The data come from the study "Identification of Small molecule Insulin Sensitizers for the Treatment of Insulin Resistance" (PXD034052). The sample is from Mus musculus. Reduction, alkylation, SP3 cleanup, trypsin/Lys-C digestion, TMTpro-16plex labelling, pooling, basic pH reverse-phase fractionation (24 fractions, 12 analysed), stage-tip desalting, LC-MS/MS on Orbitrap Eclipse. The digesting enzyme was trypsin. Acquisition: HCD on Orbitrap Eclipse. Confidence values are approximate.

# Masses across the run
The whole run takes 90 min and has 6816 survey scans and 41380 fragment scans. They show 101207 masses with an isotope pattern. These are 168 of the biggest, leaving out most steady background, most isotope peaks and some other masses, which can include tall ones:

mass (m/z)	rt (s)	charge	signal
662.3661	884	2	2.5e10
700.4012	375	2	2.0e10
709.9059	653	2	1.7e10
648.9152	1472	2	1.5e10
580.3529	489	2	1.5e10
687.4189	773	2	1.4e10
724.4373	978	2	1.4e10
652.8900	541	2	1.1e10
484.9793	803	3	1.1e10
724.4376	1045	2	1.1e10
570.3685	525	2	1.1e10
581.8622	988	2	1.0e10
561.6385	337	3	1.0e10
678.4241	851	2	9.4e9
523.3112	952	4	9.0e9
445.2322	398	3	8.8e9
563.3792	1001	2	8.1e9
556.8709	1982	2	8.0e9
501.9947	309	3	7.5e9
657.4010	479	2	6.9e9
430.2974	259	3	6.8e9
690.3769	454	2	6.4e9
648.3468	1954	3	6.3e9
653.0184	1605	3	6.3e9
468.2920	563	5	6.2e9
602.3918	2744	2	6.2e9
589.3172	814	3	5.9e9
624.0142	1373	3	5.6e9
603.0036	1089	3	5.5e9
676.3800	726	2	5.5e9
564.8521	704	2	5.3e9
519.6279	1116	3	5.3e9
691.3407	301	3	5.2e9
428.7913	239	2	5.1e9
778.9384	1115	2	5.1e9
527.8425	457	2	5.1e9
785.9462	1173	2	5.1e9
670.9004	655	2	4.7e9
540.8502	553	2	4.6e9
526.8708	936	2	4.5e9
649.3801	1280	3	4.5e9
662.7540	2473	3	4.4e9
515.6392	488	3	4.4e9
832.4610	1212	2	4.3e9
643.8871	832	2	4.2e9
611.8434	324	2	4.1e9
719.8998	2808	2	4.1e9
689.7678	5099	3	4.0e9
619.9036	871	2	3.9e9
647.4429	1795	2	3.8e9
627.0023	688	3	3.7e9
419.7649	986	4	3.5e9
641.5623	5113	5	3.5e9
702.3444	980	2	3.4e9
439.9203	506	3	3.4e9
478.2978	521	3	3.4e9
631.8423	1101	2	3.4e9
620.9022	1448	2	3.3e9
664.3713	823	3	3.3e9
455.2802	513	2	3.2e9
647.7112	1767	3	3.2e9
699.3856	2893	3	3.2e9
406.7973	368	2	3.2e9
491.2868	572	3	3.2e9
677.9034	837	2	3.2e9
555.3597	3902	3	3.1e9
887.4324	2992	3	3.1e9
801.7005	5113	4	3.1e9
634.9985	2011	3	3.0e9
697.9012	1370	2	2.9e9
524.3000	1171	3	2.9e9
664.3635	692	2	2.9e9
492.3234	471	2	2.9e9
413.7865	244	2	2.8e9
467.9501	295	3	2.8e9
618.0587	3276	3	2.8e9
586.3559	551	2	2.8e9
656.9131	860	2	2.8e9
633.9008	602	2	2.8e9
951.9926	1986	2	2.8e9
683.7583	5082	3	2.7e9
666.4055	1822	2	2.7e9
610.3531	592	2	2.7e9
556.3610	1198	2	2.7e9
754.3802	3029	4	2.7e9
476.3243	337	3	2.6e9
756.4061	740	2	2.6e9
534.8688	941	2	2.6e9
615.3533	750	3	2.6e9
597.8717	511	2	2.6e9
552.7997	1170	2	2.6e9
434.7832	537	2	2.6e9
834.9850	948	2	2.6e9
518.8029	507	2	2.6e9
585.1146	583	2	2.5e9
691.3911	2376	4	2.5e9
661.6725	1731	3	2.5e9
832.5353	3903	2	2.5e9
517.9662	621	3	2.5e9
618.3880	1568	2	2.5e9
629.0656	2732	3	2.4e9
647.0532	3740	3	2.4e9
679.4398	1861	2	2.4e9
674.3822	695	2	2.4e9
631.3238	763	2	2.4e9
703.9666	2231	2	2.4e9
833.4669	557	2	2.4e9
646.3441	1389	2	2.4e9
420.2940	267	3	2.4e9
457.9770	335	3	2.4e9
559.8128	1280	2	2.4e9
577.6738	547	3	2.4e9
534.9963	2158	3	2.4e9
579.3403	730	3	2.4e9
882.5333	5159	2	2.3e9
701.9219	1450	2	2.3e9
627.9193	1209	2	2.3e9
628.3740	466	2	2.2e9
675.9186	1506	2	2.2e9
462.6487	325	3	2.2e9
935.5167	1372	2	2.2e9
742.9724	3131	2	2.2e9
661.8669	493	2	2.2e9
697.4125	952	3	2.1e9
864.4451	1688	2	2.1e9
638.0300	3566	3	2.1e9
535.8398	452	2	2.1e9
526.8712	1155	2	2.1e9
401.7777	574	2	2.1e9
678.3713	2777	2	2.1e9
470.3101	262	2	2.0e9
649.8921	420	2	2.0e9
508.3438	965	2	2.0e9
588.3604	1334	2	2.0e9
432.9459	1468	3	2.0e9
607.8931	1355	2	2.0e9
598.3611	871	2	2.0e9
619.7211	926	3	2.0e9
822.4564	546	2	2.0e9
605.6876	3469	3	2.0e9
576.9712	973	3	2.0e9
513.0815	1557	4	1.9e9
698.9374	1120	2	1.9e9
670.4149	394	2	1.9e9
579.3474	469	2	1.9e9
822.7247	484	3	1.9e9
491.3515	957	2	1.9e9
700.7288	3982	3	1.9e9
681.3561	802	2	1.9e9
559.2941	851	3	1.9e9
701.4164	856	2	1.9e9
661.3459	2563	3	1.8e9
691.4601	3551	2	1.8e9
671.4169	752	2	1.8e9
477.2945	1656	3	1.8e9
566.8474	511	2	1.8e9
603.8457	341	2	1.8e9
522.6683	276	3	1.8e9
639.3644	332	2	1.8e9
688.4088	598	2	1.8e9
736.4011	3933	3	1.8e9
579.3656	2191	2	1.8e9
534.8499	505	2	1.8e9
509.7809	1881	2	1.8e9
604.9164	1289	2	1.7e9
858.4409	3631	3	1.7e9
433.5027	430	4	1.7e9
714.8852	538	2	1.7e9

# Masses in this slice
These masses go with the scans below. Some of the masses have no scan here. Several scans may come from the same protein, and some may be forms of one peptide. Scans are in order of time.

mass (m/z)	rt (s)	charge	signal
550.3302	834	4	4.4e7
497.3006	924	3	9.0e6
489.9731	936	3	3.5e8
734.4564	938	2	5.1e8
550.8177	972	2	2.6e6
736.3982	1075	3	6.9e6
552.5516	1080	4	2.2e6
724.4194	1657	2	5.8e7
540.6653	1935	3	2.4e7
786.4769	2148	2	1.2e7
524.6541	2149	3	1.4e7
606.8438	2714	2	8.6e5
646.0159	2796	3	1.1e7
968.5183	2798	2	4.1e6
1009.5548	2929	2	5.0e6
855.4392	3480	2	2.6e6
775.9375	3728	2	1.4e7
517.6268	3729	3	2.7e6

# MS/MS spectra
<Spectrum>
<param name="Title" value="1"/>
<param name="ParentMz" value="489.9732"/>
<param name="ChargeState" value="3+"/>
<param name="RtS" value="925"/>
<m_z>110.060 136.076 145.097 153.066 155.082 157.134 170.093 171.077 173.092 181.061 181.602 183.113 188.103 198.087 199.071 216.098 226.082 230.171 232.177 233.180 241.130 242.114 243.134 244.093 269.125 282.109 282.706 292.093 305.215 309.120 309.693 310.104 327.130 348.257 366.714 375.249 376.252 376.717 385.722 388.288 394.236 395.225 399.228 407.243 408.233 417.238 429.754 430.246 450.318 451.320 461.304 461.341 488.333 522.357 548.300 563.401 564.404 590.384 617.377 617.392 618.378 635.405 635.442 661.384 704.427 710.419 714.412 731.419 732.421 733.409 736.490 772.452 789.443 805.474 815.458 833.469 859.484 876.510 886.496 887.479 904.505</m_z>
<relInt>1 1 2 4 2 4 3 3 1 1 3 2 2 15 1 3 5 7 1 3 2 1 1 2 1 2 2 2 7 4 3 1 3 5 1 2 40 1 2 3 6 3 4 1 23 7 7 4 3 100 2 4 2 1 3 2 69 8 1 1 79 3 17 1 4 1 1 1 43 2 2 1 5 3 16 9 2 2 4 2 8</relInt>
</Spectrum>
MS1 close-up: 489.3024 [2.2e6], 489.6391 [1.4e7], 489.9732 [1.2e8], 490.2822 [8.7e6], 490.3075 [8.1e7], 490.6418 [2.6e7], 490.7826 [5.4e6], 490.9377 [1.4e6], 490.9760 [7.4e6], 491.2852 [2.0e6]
Interpreted peaks: y(1) 451.320 | y(2) 564.404 | y(2)^2 282.706 | y(3) 635.442 | y(4) 736.490 | b(1) 376.252 | b(3) 618.378 | b(4) 732.421 | b(5) 833.469 | b(6) 904.505 | b(4)-H2O 714.412 | b(5)-H2O 815.458 | b(6)-H2O 886.496 | b(6)-NH3 887.479 | a(1) 348.257 | a(2) 461.341 | a(3) 590.384 | a(4) 704.427 | a(5) 805.474 | a(6) 876.510 | int(TA-CO) 145.097 | int(TA-H2O) 155.082 | int(TA) 173.092 | int(NT-CO) 188.103 | int(NT-H2O) 198.087 | int(NT) 216.098 | int(EN-H2O) 226.082 | int(LE) 243.134 | int(EN) 244.093 | tag ion 305.215
Candidate peptides: {"[+304.2071]-ALENTAIK[+304.2071]": 0.99}
Protein: Tripeptidyl-peptidase 2 (Tpp2, Q64514)

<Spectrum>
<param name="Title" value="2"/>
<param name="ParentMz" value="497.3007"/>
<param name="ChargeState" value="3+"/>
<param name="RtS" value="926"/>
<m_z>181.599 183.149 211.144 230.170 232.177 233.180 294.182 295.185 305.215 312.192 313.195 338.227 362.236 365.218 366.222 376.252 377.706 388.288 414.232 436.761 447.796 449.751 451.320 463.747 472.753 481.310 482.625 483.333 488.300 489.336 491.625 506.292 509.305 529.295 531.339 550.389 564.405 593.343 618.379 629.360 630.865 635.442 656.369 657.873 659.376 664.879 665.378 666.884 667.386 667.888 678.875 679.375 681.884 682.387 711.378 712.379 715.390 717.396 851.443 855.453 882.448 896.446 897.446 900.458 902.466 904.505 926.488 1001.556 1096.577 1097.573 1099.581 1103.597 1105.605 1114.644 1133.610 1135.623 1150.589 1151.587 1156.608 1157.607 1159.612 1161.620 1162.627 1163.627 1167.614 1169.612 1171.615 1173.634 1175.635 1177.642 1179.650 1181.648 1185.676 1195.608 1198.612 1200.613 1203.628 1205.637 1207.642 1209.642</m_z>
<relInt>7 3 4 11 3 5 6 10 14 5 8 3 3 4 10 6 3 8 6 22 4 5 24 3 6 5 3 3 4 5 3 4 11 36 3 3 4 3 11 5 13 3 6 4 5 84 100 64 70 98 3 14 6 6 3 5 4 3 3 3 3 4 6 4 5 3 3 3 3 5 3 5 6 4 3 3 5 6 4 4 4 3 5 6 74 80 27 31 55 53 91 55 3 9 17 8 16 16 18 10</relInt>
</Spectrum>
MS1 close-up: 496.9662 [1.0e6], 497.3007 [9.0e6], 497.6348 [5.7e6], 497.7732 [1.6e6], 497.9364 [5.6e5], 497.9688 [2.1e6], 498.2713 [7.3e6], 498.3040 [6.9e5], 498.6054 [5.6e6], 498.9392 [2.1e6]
Interpreted peaks: none
Candidate peptides: none found

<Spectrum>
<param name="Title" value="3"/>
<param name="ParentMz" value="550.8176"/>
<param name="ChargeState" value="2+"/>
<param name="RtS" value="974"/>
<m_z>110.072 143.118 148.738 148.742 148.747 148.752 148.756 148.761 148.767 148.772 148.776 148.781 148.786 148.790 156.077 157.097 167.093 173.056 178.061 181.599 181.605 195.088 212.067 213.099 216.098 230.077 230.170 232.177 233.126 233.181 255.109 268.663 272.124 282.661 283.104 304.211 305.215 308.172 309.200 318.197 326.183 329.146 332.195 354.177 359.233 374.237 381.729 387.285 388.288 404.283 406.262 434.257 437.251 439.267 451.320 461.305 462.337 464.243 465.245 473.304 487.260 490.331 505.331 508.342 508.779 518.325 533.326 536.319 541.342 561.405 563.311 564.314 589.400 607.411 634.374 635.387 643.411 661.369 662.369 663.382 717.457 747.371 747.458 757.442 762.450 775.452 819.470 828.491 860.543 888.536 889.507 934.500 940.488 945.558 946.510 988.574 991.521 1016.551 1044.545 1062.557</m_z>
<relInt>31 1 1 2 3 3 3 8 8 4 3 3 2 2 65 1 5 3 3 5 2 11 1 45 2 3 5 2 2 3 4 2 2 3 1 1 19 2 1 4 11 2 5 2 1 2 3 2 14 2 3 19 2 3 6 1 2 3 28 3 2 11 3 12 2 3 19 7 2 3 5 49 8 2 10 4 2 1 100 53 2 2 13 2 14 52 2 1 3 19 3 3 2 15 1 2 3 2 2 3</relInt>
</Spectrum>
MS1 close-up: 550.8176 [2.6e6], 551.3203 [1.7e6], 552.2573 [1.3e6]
Interpreted peaks: y(1) 156.077 | y(2) 213.099 | y(3) 326.183 | y(4) 439.267 | b(1) 434.257 | b(2) 533.326 | b(3) 662.369 | b(4) 775.452 | b(5) 888.536 | b(6) 945.558 | y(2)-H2O 195.088 | y(3)-H2O 308.172 | b(4)-H2O 757.442 | a(1) 406.262 | a(2) 505.331 | a(3) 634.374 | a(4) 747.458 | a(5) 860.543 | imm H 110.072 | tag ion 305.215
Candidate peptides: {"[+304.2071]-EVEILGH": 0.95}
Protein: Intermembrane lipid transfer protein VPS13C (Vps13c, Q8BX70) (or a close relative)

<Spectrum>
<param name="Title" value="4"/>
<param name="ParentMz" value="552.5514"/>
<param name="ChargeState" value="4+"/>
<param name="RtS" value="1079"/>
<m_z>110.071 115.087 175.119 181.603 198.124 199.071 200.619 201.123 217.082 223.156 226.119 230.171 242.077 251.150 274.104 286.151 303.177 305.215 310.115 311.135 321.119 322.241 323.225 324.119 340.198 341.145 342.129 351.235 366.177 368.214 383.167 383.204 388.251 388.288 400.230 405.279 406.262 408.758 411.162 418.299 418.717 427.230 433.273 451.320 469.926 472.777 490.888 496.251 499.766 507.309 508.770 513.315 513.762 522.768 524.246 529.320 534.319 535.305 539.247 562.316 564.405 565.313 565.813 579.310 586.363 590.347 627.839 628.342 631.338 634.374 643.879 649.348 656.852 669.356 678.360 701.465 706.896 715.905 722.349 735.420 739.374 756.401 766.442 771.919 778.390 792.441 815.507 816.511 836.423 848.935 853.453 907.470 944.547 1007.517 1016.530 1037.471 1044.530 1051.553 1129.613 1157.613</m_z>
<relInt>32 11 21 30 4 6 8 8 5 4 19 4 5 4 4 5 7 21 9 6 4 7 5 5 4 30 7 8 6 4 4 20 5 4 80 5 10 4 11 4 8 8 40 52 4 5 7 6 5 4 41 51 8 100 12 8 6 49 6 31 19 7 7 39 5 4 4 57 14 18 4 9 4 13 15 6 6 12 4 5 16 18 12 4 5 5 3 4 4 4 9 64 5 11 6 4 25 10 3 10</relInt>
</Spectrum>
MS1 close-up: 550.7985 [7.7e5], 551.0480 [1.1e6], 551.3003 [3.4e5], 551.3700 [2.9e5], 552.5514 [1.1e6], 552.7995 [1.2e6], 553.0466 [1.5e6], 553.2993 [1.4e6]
Interpreted peaks: y(1) 451.320 | y(2) 564.405 | y(3) 701.465 | y(3)^2 351.235 | y(4) 815.507 | y(5) 944.547 | y(5)^2 472.777 | y(6)^2 529.320 | b(1) 433.273 | b(2) 562.316 | b(3) 649.348 | b(4) 778.390 | b(7) 1037.471 | y(8)-H2O^2 634.374 | b(3)-H2O 631.338 | a(1) 405.279 | a(2) 534.319 | int(SEG) 274.104 | imm H 110.071 | tag ion 305.215
Candidate peptides: {"[+304.2071]-QESEGSDLLENHIK[+304.2071]": 0.99}
Protein: Intermembrane lipid transfer protein VPS13C (Vps13c, Q8BX70)

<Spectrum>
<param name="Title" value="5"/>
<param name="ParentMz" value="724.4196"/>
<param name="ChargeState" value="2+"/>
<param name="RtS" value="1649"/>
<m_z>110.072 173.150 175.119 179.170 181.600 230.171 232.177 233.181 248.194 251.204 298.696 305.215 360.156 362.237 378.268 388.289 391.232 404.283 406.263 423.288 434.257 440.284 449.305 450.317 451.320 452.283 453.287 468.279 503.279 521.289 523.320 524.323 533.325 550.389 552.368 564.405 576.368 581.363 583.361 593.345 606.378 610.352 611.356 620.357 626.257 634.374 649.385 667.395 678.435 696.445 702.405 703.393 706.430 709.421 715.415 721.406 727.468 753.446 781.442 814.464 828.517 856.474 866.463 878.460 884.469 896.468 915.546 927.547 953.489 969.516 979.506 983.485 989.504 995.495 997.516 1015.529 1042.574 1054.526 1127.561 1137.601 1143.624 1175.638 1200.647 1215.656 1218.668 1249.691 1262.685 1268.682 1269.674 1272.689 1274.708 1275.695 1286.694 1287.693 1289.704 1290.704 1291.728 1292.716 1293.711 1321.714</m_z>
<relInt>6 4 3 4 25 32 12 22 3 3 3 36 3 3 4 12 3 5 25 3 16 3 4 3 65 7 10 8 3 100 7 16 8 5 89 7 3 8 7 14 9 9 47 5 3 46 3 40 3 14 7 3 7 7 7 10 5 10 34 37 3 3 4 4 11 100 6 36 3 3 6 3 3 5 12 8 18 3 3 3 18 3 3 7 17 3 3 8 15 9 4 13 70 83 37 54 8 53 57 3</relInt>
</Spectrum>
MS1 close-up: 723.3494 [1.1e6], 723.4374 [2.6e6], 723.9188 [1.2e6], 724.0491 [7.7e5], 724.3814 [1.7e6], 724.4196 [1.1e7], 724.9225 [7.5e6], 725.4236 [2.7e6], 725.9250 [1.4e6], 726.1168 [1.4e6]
Interpreted peaks: y(1) 451.320 | y(2) 552.368 | y(3) 667.395 | y(4) 814.464 | y(5) 927.547 | y(6) 1042.574 | b(1) 406.263 | b(2) 521.289 | b(3) 634.374 | b(4) 781.442 | b(5) 896.468 | b(6) 997.516 | y(3)-H2O 649.385 | b(2)-H2O 503.279 | b(5)-H2O 878.460 | b(6)-H2O 979.506 | a(1) 378.268 | a(3) 606.378 | a(4) 753.446 | a(6) 969.516 | precursor-H2O^2 715.415 | tag ion 305.215
Candidate peptides: {"[+304.2071]-TDLFDTK[+304.2071]": 0.99}
Protein: Tripeptidyl-peptidase 2 (Tpp2, Q64514)

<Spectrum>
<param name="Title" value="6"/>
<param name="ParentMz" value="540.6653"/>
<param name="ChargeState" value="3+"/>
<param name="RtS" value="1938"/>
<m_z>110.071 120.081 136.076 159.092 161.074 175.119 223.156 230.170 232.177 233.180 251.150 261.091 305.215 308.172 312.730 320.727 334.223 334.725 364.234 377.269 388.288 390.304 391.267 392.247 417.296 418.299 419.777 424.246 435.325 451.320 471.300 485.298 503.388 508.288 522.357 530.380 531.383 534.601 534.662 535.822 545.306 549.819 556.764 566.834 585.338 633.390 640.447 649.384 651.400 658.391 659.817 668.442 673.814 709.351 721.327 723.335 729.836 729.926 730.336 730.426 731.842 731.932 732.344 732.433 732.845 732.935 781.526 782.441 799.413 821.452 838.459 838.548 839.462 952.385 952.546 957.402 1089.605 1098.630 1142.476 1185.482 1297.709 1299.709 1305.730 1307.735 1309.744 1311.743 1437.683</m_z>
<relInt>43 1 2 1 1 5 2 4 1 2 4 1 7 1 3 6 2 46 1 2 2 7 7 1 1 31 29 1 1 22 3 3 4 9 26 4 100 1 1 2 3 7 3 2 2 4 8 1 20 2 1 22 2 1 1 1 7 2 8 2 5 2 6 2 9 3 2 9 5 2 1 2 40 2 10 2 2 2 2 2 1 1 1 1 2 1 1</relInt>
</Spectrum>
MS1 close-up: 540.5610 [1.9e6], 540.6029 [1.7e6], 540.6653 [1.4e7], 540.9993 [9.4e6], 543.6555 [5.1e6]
Interpreted peaks: y(1) 451.320 | y(2) 522.357 | y(3) 651.400 | y(4) 782.441 | y(5) 839.462 | y(6) 952.546 | y(7) 1089.605 | y(7)^2 545.306 | b(1) 418.299 | b(2) 531.383 | b(3) 668.442 | b(3)^2 334.725 | b(4) 781.526 | b(4)^2 391.267 | b(5) 838.548 | b(5)^2 419.777 | b(6)^2 485.298 | b(7) 1098.630 | b(7)^2 549.819 | b(8)^2 585.338 | y(3)-H2O 633.390 | y(5)-H2O 821.452 | a(1) 390.304 | a(2) 503.388 | a(3) 640.447 | precursor-H2O^3 534.662 | int(LH-CO) 223.156 | int(LH) 251.150 | int(ME) 261.091 | int(HLG) 308.172 | int(LHL) 364.234 | imm H 110.071 | tag ion 305.215
Candidate peptides: {"[+304.2071]-ILHLGMEAK[+304.2071]": 0.99}
Protein: Intermembrane lipid transfer protein VPS13C (Vps13c, Q8BX70)

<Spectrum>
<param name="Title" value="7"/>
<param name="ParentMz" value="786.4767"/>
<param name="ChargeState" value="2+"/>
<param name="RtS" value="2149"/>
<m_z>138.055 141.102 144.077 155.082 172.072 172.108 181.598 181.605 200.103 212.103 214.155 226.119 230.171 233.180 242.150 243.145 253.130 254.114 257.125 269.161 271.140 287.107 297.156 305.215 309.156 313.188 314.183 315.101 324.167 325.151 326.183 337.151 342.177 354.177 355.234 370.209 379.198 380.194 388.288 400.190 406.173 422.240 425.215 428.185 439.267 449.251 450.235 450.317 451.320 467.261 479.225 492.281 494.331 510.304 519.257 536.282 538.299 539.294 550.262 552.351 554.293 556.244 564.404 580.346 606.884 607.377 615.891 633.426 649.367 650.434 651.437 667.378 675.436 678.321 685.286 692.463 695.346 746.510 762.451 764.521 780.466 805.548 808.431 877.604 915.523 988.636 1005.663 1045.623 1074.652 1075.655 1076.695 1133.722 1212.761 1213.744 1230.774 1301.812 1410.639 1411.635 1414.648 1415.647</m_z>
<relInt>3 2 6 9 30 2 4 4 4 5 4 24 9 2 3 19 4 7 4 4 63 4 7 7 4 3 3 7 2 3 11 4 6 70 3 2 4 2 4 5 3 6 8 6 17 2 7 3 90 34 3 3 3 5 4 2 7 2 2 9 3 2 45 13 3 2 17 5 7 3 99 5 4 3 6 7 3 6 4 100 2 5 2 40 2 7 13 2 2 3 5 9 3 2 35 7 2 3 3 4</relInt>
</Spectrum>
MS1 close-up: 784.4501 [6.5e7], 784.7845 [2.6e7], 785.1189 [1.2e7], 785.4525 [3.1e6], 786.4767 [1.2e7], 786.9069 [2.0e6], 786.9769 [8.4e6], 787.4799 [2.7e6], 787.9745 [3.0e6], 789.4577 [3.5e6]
Interpreted peaks: y(1) 451.320 | y(2) 564.404 | y(3) 651.437 | y(4) 764.521 | y(5) 877.604 | y(6) 1005.663 | y(7) 1076.695 | y(8) 1133.722 | y(9) 1230.774 | y(9)^2 615.891 | y(10) 1301.812 | b(2) 172.072 | b(3) 271.140 | b(4) 342.177 | b(8) 695.346 | b(9) 808.431 | y(3)-H2O 633.426 | y(4)-H2O 746.510 | y(6)-NH3 988.636 | y(6)-H2O^2 494.331 | y(9)-H2O 1212.761 | y(9)-NH3 1213.744 | y(9)-H2O^2 606.884 | y(9)-NH3^2 607.377 | b(3)-H2O 253.130 | b(3)-NH3 254.114 | b(4)-H2O 324.167 | b(4)-NH3 325.151 | b(6)-NH3 479.225 | b(7)-NH3 550.262 | b(8)-NH3 678.321 | a(2) 144.077 | a(3) 243.145 | a(4) 314.183 | int(PG) 155.082 | int(AQ-CO) 172.108 | int(AQ) 200.103 | int(QI-CO) 214.155 | int(APG) 226.119 | int(QI) 242.150 | int(GAQ) 257.125 | int(APGA) 297.156 | int(AQI) 313.188 | int(PGAQ) 354.177 | int(QIL) 355.234 | int(GAQI) 370.209 | int(PGAQI) 467.261 | int(PGAQIL) 580.346 | tag ion 305.215
Candidate peptides: {"NGVAPGAQILSIK[+304.2071]": 0.99}
Protein: Tripeptidyl-peptidase 2 (Tpp2, Q64514)

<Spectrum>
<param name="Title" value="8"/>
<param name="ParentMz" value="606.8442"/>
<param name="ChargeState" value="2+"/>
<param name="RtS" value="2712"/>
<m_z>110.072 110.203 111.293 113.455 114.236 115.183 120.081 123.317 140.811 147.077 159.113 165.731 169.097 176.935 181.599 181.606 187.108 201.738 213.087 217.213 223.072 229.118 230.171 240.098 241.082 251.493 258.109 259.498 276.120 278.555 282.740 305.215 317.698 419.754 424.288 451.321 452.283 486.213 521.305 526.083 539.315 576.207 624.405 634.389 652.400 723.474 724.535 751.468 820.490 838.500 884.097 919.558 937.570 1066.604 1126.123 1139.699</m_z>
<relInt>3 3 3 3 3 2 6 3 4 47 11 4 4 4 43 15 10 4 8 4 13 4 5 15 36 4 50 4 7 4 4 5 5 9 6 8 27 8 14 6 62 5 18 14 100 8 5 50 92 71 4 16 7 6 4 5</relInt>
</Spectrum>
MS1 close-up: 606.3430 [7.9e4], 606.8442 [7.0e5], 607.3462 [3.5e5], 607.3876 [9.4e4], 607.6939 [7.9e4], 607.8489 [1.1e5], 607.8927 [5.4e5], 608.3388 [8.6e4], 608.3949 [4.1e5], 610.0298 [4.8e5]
Interpreted peaks: y(1) 147.077 | y(2) 276.120 | b(1) 452.283 | b(2) 539.315 | b(3) 652.400 | b(4) 751.468 | b(5) 838.500 | b(6) 937.570 | b(7) 1066.604 | y(2)-H2O 258.109 | b(2)-H2O 521.305 | b(3)-H2O 634.389 | b(5)-H2O 820.490 | b(6)-H2O 919.558 | a(1) 424.288 | a(3) 624.405 | a(4) 723.474 | int(VS-CO) 159.113 | int(VS-H2O) 169.097 | int(VS) 187.108 | int(VE) 229.118 | imm F 120.081 | tag ion 305.215
Candidate peptides: {"[+304.2071]-FSLVSVEQ": 0.99}
Protein: Intermembrane lipid transfer protein VPS13C (Vps13c, Q8BX70)

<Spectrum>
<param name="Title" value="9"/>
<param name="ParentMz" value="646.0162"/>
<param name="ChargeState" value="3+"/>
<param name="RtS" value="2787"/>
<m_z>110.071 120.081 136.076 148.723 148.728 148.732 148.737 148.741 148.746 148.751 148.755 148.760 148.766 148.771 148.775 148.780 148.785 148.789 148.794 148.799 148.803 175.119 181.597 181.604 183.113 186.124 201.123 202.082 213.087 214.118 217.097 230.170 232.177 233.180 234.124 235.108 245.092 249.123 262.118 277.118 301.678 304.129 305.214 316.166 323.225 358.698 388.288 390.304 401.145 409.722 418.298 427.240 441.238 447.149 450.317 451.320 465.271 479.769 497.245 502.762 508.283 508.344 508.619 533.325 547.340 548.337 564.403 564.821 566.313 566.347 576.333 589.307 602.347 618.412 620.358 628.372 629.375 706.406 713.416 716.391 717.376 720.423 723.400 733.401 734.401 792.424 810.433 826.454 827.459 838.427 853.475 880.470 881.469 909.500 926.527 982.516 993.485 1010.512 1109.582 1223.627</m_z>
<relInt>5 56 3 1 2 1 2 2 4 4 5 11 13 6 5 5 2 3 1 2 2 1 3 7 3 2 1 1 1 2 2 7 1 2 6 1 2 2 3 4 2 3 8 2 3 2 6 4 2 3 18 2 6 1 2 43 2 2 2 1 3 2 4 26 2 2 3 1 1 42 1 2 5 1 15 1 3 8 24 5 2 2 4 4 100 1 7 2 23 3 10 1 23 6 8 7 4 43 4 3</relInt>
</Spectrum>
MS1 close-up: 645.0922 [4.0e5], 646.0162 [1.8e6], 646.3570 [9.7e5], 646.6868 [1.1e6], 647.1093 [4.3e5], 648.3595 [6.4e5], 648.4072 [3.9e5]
Interpreted peaks: y(1) 451.320 | y(2) 566.347 | y(3) 713.416 | y(4) 827.459 | y(5) 926.527 | b(1) 418.298 | b(2) 533.325 | b(3) 620.358 | b(4) 734.401 | b(5) 881.469 | b(6) 1010.512 | b(7) 1109.582 | b(8) 1223.627 | y(2)-H2O 548.337 | y(4)-NH3 810.433 | y(5)-NH3 909.500 | b(3)-H2O 602.347 | b(4)-H2O 716.391 | b(4)-NH3 717.376 | b(6)-NH3 993.485 | a(1) 390.304 | a(4) 706.406 | a(5) 853.475 | a(6) 982.516 | int(VN-CO) 186.124 | int(SN) 202.082 | int(VN) 214.118 | int(NF-CO) 234.124 | int(FE-CO) 249.123 | int(NF) 262.118 | int(FE) 277.118 | imm F 120.081 | tag ion 305.214
Candidate peptides: {"[+304.2071]-LDSNFEVNFDK[+304.2071]": 0.99}
Protein: Intermembrane lipid transfer protein VPS13C (Vps13c, Q8BX70)

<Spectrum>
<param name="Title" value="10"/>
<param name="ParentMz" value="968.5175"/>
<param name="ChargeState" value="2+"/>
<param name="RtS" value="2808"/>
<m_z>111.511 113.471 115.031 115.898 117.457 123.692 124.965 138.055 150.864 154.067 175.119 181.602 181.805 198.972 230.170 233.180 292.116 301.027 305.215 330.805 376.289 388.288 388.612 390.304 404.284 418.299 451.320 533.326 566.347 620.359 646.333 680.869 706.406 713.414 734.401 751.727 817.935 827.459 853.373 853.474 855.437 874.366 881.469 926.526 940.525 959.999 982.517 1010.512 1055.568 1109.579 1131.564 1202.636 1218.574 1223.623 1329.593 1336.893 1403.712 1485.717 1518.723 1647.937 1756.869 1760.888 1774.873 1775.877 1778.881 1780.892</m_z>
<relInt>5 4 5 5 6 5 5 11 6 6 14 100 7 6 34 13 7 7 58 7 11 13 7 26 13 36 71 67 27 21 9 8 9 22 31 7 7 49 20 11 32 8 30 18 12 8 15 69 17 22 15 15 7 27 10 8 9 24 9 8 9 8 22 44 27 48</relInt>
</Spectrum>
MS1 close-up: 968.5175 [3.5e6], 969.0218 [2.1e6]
Same neutral mass as scan 9, at another charge and at about the same time. The peaks in common include that scan's b(6), b(7), b(8), y(1), y(2), y(3), y(4) and y(5).
Interpreted peaks: y(1) 451.320 | y(2) 566.347 | y(3) 713.414 | y(4) 827.459 | y(5) 926.526 | y(6) 1055.568 | y(7) 1202.636 | y(9) 1403.712 | b(1) 418.299 | b(2) 533.326 | b(3) 620.359 | b(4) 734.401 | b(5) 881.469 | b(6) 1010.512 | b(7) 1109.579 | b(8) 1223.623 | b(10) 1485.717 | a(1) 390.304 | a(4) 706.406 | a(5) 853.474 | a(6) 982.517 | precursor-NH3^2 959.999 | tag ion 305.215
Candidate peptides: {"[+304.2071]-LDSNFEVNFDK[+304.2071]": 0.99}
Protein: Intermembrane lipid transfer protein VPS13C (Vps13c, Q8BX70)

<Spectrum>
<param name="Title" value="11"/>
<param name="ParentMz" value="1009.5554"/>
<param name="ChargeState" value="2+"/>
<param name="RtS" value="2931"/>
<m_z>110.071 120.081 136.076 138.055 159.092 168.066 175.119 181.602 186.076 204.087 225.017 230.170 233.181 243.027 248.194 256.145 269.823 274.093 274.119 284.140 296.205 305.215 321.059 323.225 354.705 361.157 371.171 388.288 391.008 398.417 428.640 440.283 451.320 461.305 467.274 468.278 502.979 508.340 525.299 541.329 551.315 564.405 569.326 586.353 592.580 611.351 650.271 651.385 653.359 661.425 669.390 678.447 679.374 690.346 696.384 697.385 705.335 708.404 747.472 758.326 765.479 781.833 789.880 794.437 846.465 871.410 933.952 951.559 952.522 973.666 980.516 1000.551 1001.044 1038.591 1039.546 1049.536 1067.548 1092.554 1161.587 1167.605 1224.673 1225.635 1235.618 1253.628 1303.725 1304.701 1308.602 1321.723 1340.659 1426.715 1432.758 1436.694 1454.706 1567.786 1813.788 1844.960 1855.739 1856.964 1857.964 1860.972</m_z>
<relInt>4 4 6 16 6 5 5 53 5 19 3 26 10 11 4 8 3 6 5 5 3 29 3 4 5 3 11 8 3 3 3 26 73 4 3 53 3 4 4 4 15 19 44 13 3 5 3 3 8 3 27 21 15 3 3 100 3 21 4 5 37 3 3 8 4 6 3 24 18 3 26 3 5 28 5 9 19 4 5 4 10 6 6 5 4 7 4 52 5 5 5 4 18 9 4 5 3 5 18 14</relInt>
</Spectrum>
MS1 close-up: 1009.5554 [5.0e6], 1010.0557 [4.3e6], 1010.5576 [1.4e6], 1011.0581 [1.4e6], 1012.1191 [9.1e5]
Interpreted peaks: y(1) 451.320 | y(2) 564.405 | y(3) 678.447 | y(4) 765.479 | y(5) 951.559 | y(6) 1038.591 | y(7) 1224.673 | y(8) 1321.723 | b(1) 468.278 | b(2) 569.326 | b(3) 697.385 | b(4) 794.437 | b(5) 980.516 | b(6) 1067.548 | b(7) 1253.628 | b(8) 1340.659 | b(9) 1454.706 | b(10) 1567.786 | y(3)-NH3 661.425 | y(4)-H2O 747.472 | y(5)-H2O^2 467.274 | y(8)-NH3 1304.701 | y(9)-NH3 1432.758 | b(2)-H2O 551.315 | b(3)-H2O 679.374 | b(6)-H2O 1049.536 | b(7)-H2O 1235.618 | b(9)-H2O 1436.694 | a(1) 440.283 | a(2) 541.329 | a(3) 669.390 | a(5) 952.522 | a(7) 1225.635 | a(9) 1426.715 | precursor-H2O^2 1000.551 | precursor-NH3^2 1001.044 | int(PW-CO) 256.145 | int(WS) 274.119 | int(PW) 284.140 | int(PWS) 371.171 | int(PWSWSN) 758.326 | imm Y 136.076 | imm W 159.092 | tag ion 305.215
Candidate peptides: {"[+304.2071]-YTQPWSWSNIK[+304.2071]": 0.99}
Protein: Intermembrane lipid transfer protein VPS13C (Vps13c, Q8BX70)

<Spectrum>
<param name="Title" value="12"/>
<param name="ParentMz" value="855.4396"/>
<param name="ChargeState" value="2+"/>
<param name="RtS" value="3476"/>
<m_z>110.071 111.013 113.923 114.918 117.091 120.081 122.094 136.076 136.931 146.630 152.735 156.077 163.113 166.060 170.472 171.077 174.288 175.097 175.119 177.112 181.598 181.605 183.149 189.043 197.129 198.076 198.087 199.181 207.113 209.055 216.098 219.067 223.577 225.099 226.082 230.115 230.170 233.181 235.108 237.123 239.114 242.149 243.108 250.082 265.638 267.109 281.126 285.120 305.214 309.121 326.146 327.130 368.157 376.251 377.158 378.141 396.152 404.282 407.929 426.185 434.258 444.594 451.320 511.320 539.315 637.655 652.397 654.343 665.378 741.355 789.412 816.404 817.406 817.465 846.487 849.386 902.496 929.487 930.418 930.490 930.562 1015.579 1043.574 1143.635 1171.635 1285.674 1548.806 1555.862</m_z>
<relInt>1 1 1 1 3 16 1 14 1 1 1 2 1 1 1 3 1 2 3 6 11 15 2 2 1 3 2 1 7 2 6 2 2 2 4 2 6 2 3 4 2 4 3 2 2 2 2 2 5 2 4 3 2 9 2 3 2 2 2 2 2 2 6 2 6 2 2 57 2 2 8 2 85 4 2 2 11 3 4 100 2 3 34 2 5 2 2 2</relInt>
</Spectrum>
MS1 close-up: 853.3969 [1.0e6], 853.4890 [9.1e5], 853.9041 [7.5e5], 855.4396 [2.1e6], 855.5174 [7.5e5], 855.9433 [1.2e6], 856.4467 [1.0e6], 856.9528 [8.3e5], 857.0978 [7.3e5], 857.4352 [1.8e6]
Interpreted peaks: y(2) 237.123 | b(1) 376.251 | b(2) 539.315 | b(3) 654.343 | b(4) 817.406 | b(5) 930.490 | b(6) 1043.574 | b(7) 1171.635 | b(8) 1285.674 | a(2) 511.320 | a(4) 789.412 | a(5) 902.496 | a(6) 1015.579 | a(7) 1143.635 | int(NT-H2O) 198.087 | int(SF-CO) 207.113 | int(NT) 216.098 | int(SF) 235.108 | int(IQ) 242.149 | int(QN) 243.108 | imm F 120.081 | imm Y 136.076 | tag ion 305.214
Candidate peptides: {"[+304.2071]-AYDYLIQNTSFA": 0.99}
Protein: Tripeptidyl-peptidase 2 (Tpp2, Q64514)

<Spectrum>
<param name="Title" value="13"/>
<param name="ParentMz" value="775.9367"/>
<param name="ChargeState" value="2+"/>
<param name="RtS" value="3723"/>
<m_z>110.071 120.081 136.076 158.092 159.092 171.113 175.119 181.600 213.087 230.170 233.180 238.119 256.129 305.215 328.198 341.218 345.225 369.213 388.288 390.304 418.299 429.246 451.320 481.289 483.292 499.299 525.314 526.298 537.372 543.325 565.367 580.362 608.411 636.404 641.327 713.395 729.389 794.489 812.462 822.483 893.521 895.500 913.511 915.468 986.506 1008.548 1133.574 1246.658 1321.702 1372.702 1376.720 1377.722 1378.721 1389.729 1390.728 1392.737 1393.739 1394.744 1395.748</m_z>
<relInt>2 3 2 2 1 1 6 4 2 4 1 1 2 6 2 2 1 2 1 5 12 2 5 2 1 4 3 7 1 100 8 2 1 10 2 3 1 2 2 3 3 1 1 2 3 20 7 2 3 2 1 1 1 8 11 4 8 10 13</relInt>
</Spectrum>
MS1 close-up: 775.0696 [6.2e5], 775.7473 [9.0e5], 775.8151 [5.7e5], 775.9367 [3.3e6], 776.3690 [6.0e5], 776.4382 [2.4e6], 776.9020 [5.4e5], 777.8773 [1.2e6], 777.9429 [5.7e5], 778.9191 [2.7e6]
Interpreted peaks: y(1) 175.119 | y(3) 345.225 | y(5) 543.325 | y(7) 729.389 | y(8) 915.468 | y(9) 986.506 | y(10) 1133.574 | b(1) 418.299 | b(2) 565.367 | b(3) 636.404 | b(4) 822.483 | b(5) 893.521 | b(6) 1008.548 | y(1)-NH3 158.092 | y(3)-NH3 328.198 | y(4)-NH3 429.246 | y(5)-H2O 525.314 | y(5)-NH3 526.298 | y(6)-NH3 641.327 | a(1) 390.304 | a(2) 537.372 | a(3) 608.411 | a(4) 794.489 | int(GI) 171.113 | int(DP) 213.087 | int(PTG-H2O) 238.119 | int(PTG) 256.129 | int(PTGI) 369.213 | imm F 120.081 | imm W 159.092 | tag ion 305.215
Candidate peptides: {"[+304.2071]-LFAWADPTGIR": 0.99}
Protein: Intermembrane lipid transfer protein VPS13C (Vps13c, Q8BX70)

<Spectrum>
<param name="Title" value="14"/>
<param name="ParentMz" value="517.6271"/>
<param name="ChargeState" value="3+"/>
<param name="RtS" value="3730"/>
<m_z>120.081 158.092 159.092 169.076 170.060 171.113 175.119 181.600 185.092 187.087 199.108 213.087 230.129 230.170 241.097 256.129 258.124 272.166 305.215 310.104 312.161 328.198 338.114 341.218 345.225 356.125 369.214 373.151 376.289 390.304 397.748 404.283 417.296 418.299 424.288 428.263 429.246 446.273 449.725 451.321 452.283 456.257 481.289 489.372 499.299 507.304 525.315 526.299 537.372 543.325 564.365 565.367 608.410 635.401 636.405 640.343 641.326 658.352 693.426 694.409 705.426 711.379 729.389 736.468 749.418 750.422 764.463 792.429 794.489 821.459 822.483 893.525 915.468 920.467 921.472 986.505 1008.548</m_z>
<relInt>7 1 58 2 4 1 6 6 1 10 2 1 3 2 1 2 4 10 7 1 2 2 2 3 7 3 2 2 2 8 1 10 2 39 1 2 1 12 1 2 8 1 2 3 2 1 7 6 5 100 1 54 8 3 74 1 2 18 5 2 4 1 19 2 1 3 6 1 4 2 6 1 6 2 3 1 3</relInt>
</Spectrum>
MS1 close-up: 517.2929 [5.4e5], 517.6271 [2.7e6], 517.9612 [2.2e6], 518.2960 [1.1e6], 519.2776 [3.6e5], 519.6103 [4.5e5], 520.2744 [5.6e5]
The same neutral mass as scan 13, in a different charge state and at about the same time. Recurring here: that scan's b(5), b(6), y(1), y(3), y(5), y(7), y(8) and y(9).
Interpreted peaks: y(1) 175.119 | y(3) 345.225 | y(4) 446.273 | y(5) 543.325 | y(5)^2 272.166 | y(6) 658.352 | y(7) 729.389 | y(8) 915.468 | y(9) 986.505 | b(1) 418.299 | b(2) 565.367 | b(3) 636.405 | b(4) 822.483 | b(5) 893.525 | b(6) 1008.548 | y(1)-NH3 158.092 | y(3)-NH3 328.198 | y(4)-H2O 428.263 | y(4)-NH3 429.246 | y(5)-H2O 525.315 | y(5)-NH3 526.299 | y(6)-H2O 640.343 | y(6)-NH3 641.326 | y(7)-H2O 711.379 | y(8)-NH3^2 449.725 | a(1) 390.304 | a(2) 537.372 | a(3) 608.410 | a(4) 794.489 | int(GI) 171.113 | int(DP-CO) 185.092 | int(PT) 199.108 | int(DP) 213.087 | int(AW-CO) 230.129 | int(PTG) 256.129 | int(AW) 258.124 | int(PTGI) 369.214 | int(WAD) 373.151 | imm F 120.081 | imm W 159.092 | tag ion 305.215
Candidate peptides: {"[+304.2071]-LFAWADPTGIR": 0.99}
Protein: Intermembrane lipid transfer protein VPS13C (Vps13c, Q8BX70)

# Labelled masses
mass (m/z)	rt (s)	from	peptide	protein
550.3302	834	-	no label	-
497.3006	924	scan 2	no label	-
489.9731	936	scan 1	[+304.2071]-ALENTAIK[+304.2071]	Tpp2
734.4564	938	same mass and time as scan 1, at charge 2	[+304.2071]-ALENTAIK[+304.2071]	Tpp2
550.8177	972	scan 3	[+304.2071]-EVEILGH	Vps13c (or a close relative)
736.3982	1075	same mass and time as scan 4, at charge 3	[+304.2071]-QESEGSDLLENHIK[+304.2071]	Vps13c
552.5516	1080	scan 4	[+304.2071]-QESEGSDLLENHIK[+304.2071]	Vps13c
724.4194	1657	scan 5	[+304.2071]-TDLFDTK[+304.2071]	Tpp2
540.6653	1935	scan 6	[+304.2071]-ILHLGMEAK[+304.2071]	Vps13c
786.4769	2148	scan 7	NGVAPGAQILSIK[+304.2071]	Tpp2
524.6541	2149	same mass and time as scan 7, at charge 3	NGVAPGAQILSIK[+304.2071]	Tpp2
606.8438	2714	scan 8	[+304.2071]-FSLVSVEQ	Vps13c
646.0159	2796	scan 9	[+304.2071]-LDSNFEVNFDK[+304.2071]	Vps13c
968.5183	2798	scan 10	[+304.2071]-LDSNFEVNFDK[+304.2071]	Vps13c
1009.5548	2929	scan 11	[+304.2071]-YTQPWSWSNIK[+304.2071]	Vps13c
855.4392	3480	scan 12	[+304.2071]-AYDYLIQNTSFA	Tpp2
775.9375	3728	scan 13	[+304.2071]-LFAWADPTGIR	Vps13c
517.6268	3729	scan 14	[+304.2071]-LFAWADPTGIR	Vps13c

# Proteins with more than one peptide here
- Scans 1, 5, 7 and 12: 4 peptides of Tripeptidyl-peptidase 2 (Tpp2, Q64514). These scans cover residues 283-295, 481-488, 507-518 and 1187-1193 of its 1262 residues.
- Scans 3, 4, 6, 8, 9, 10, 11, 13 and 14: 7 peptides of Intermembrane lipid transfer protein VPS13C (Vps13c, Q8BX70). These scans cover residues 389-399, 1452-1460, 1787-1794, 3003-3013, 3151-3161, 3607-3620 and 3653-3659 of its 3748 residues. 1 of the peptides could also come from a close relative.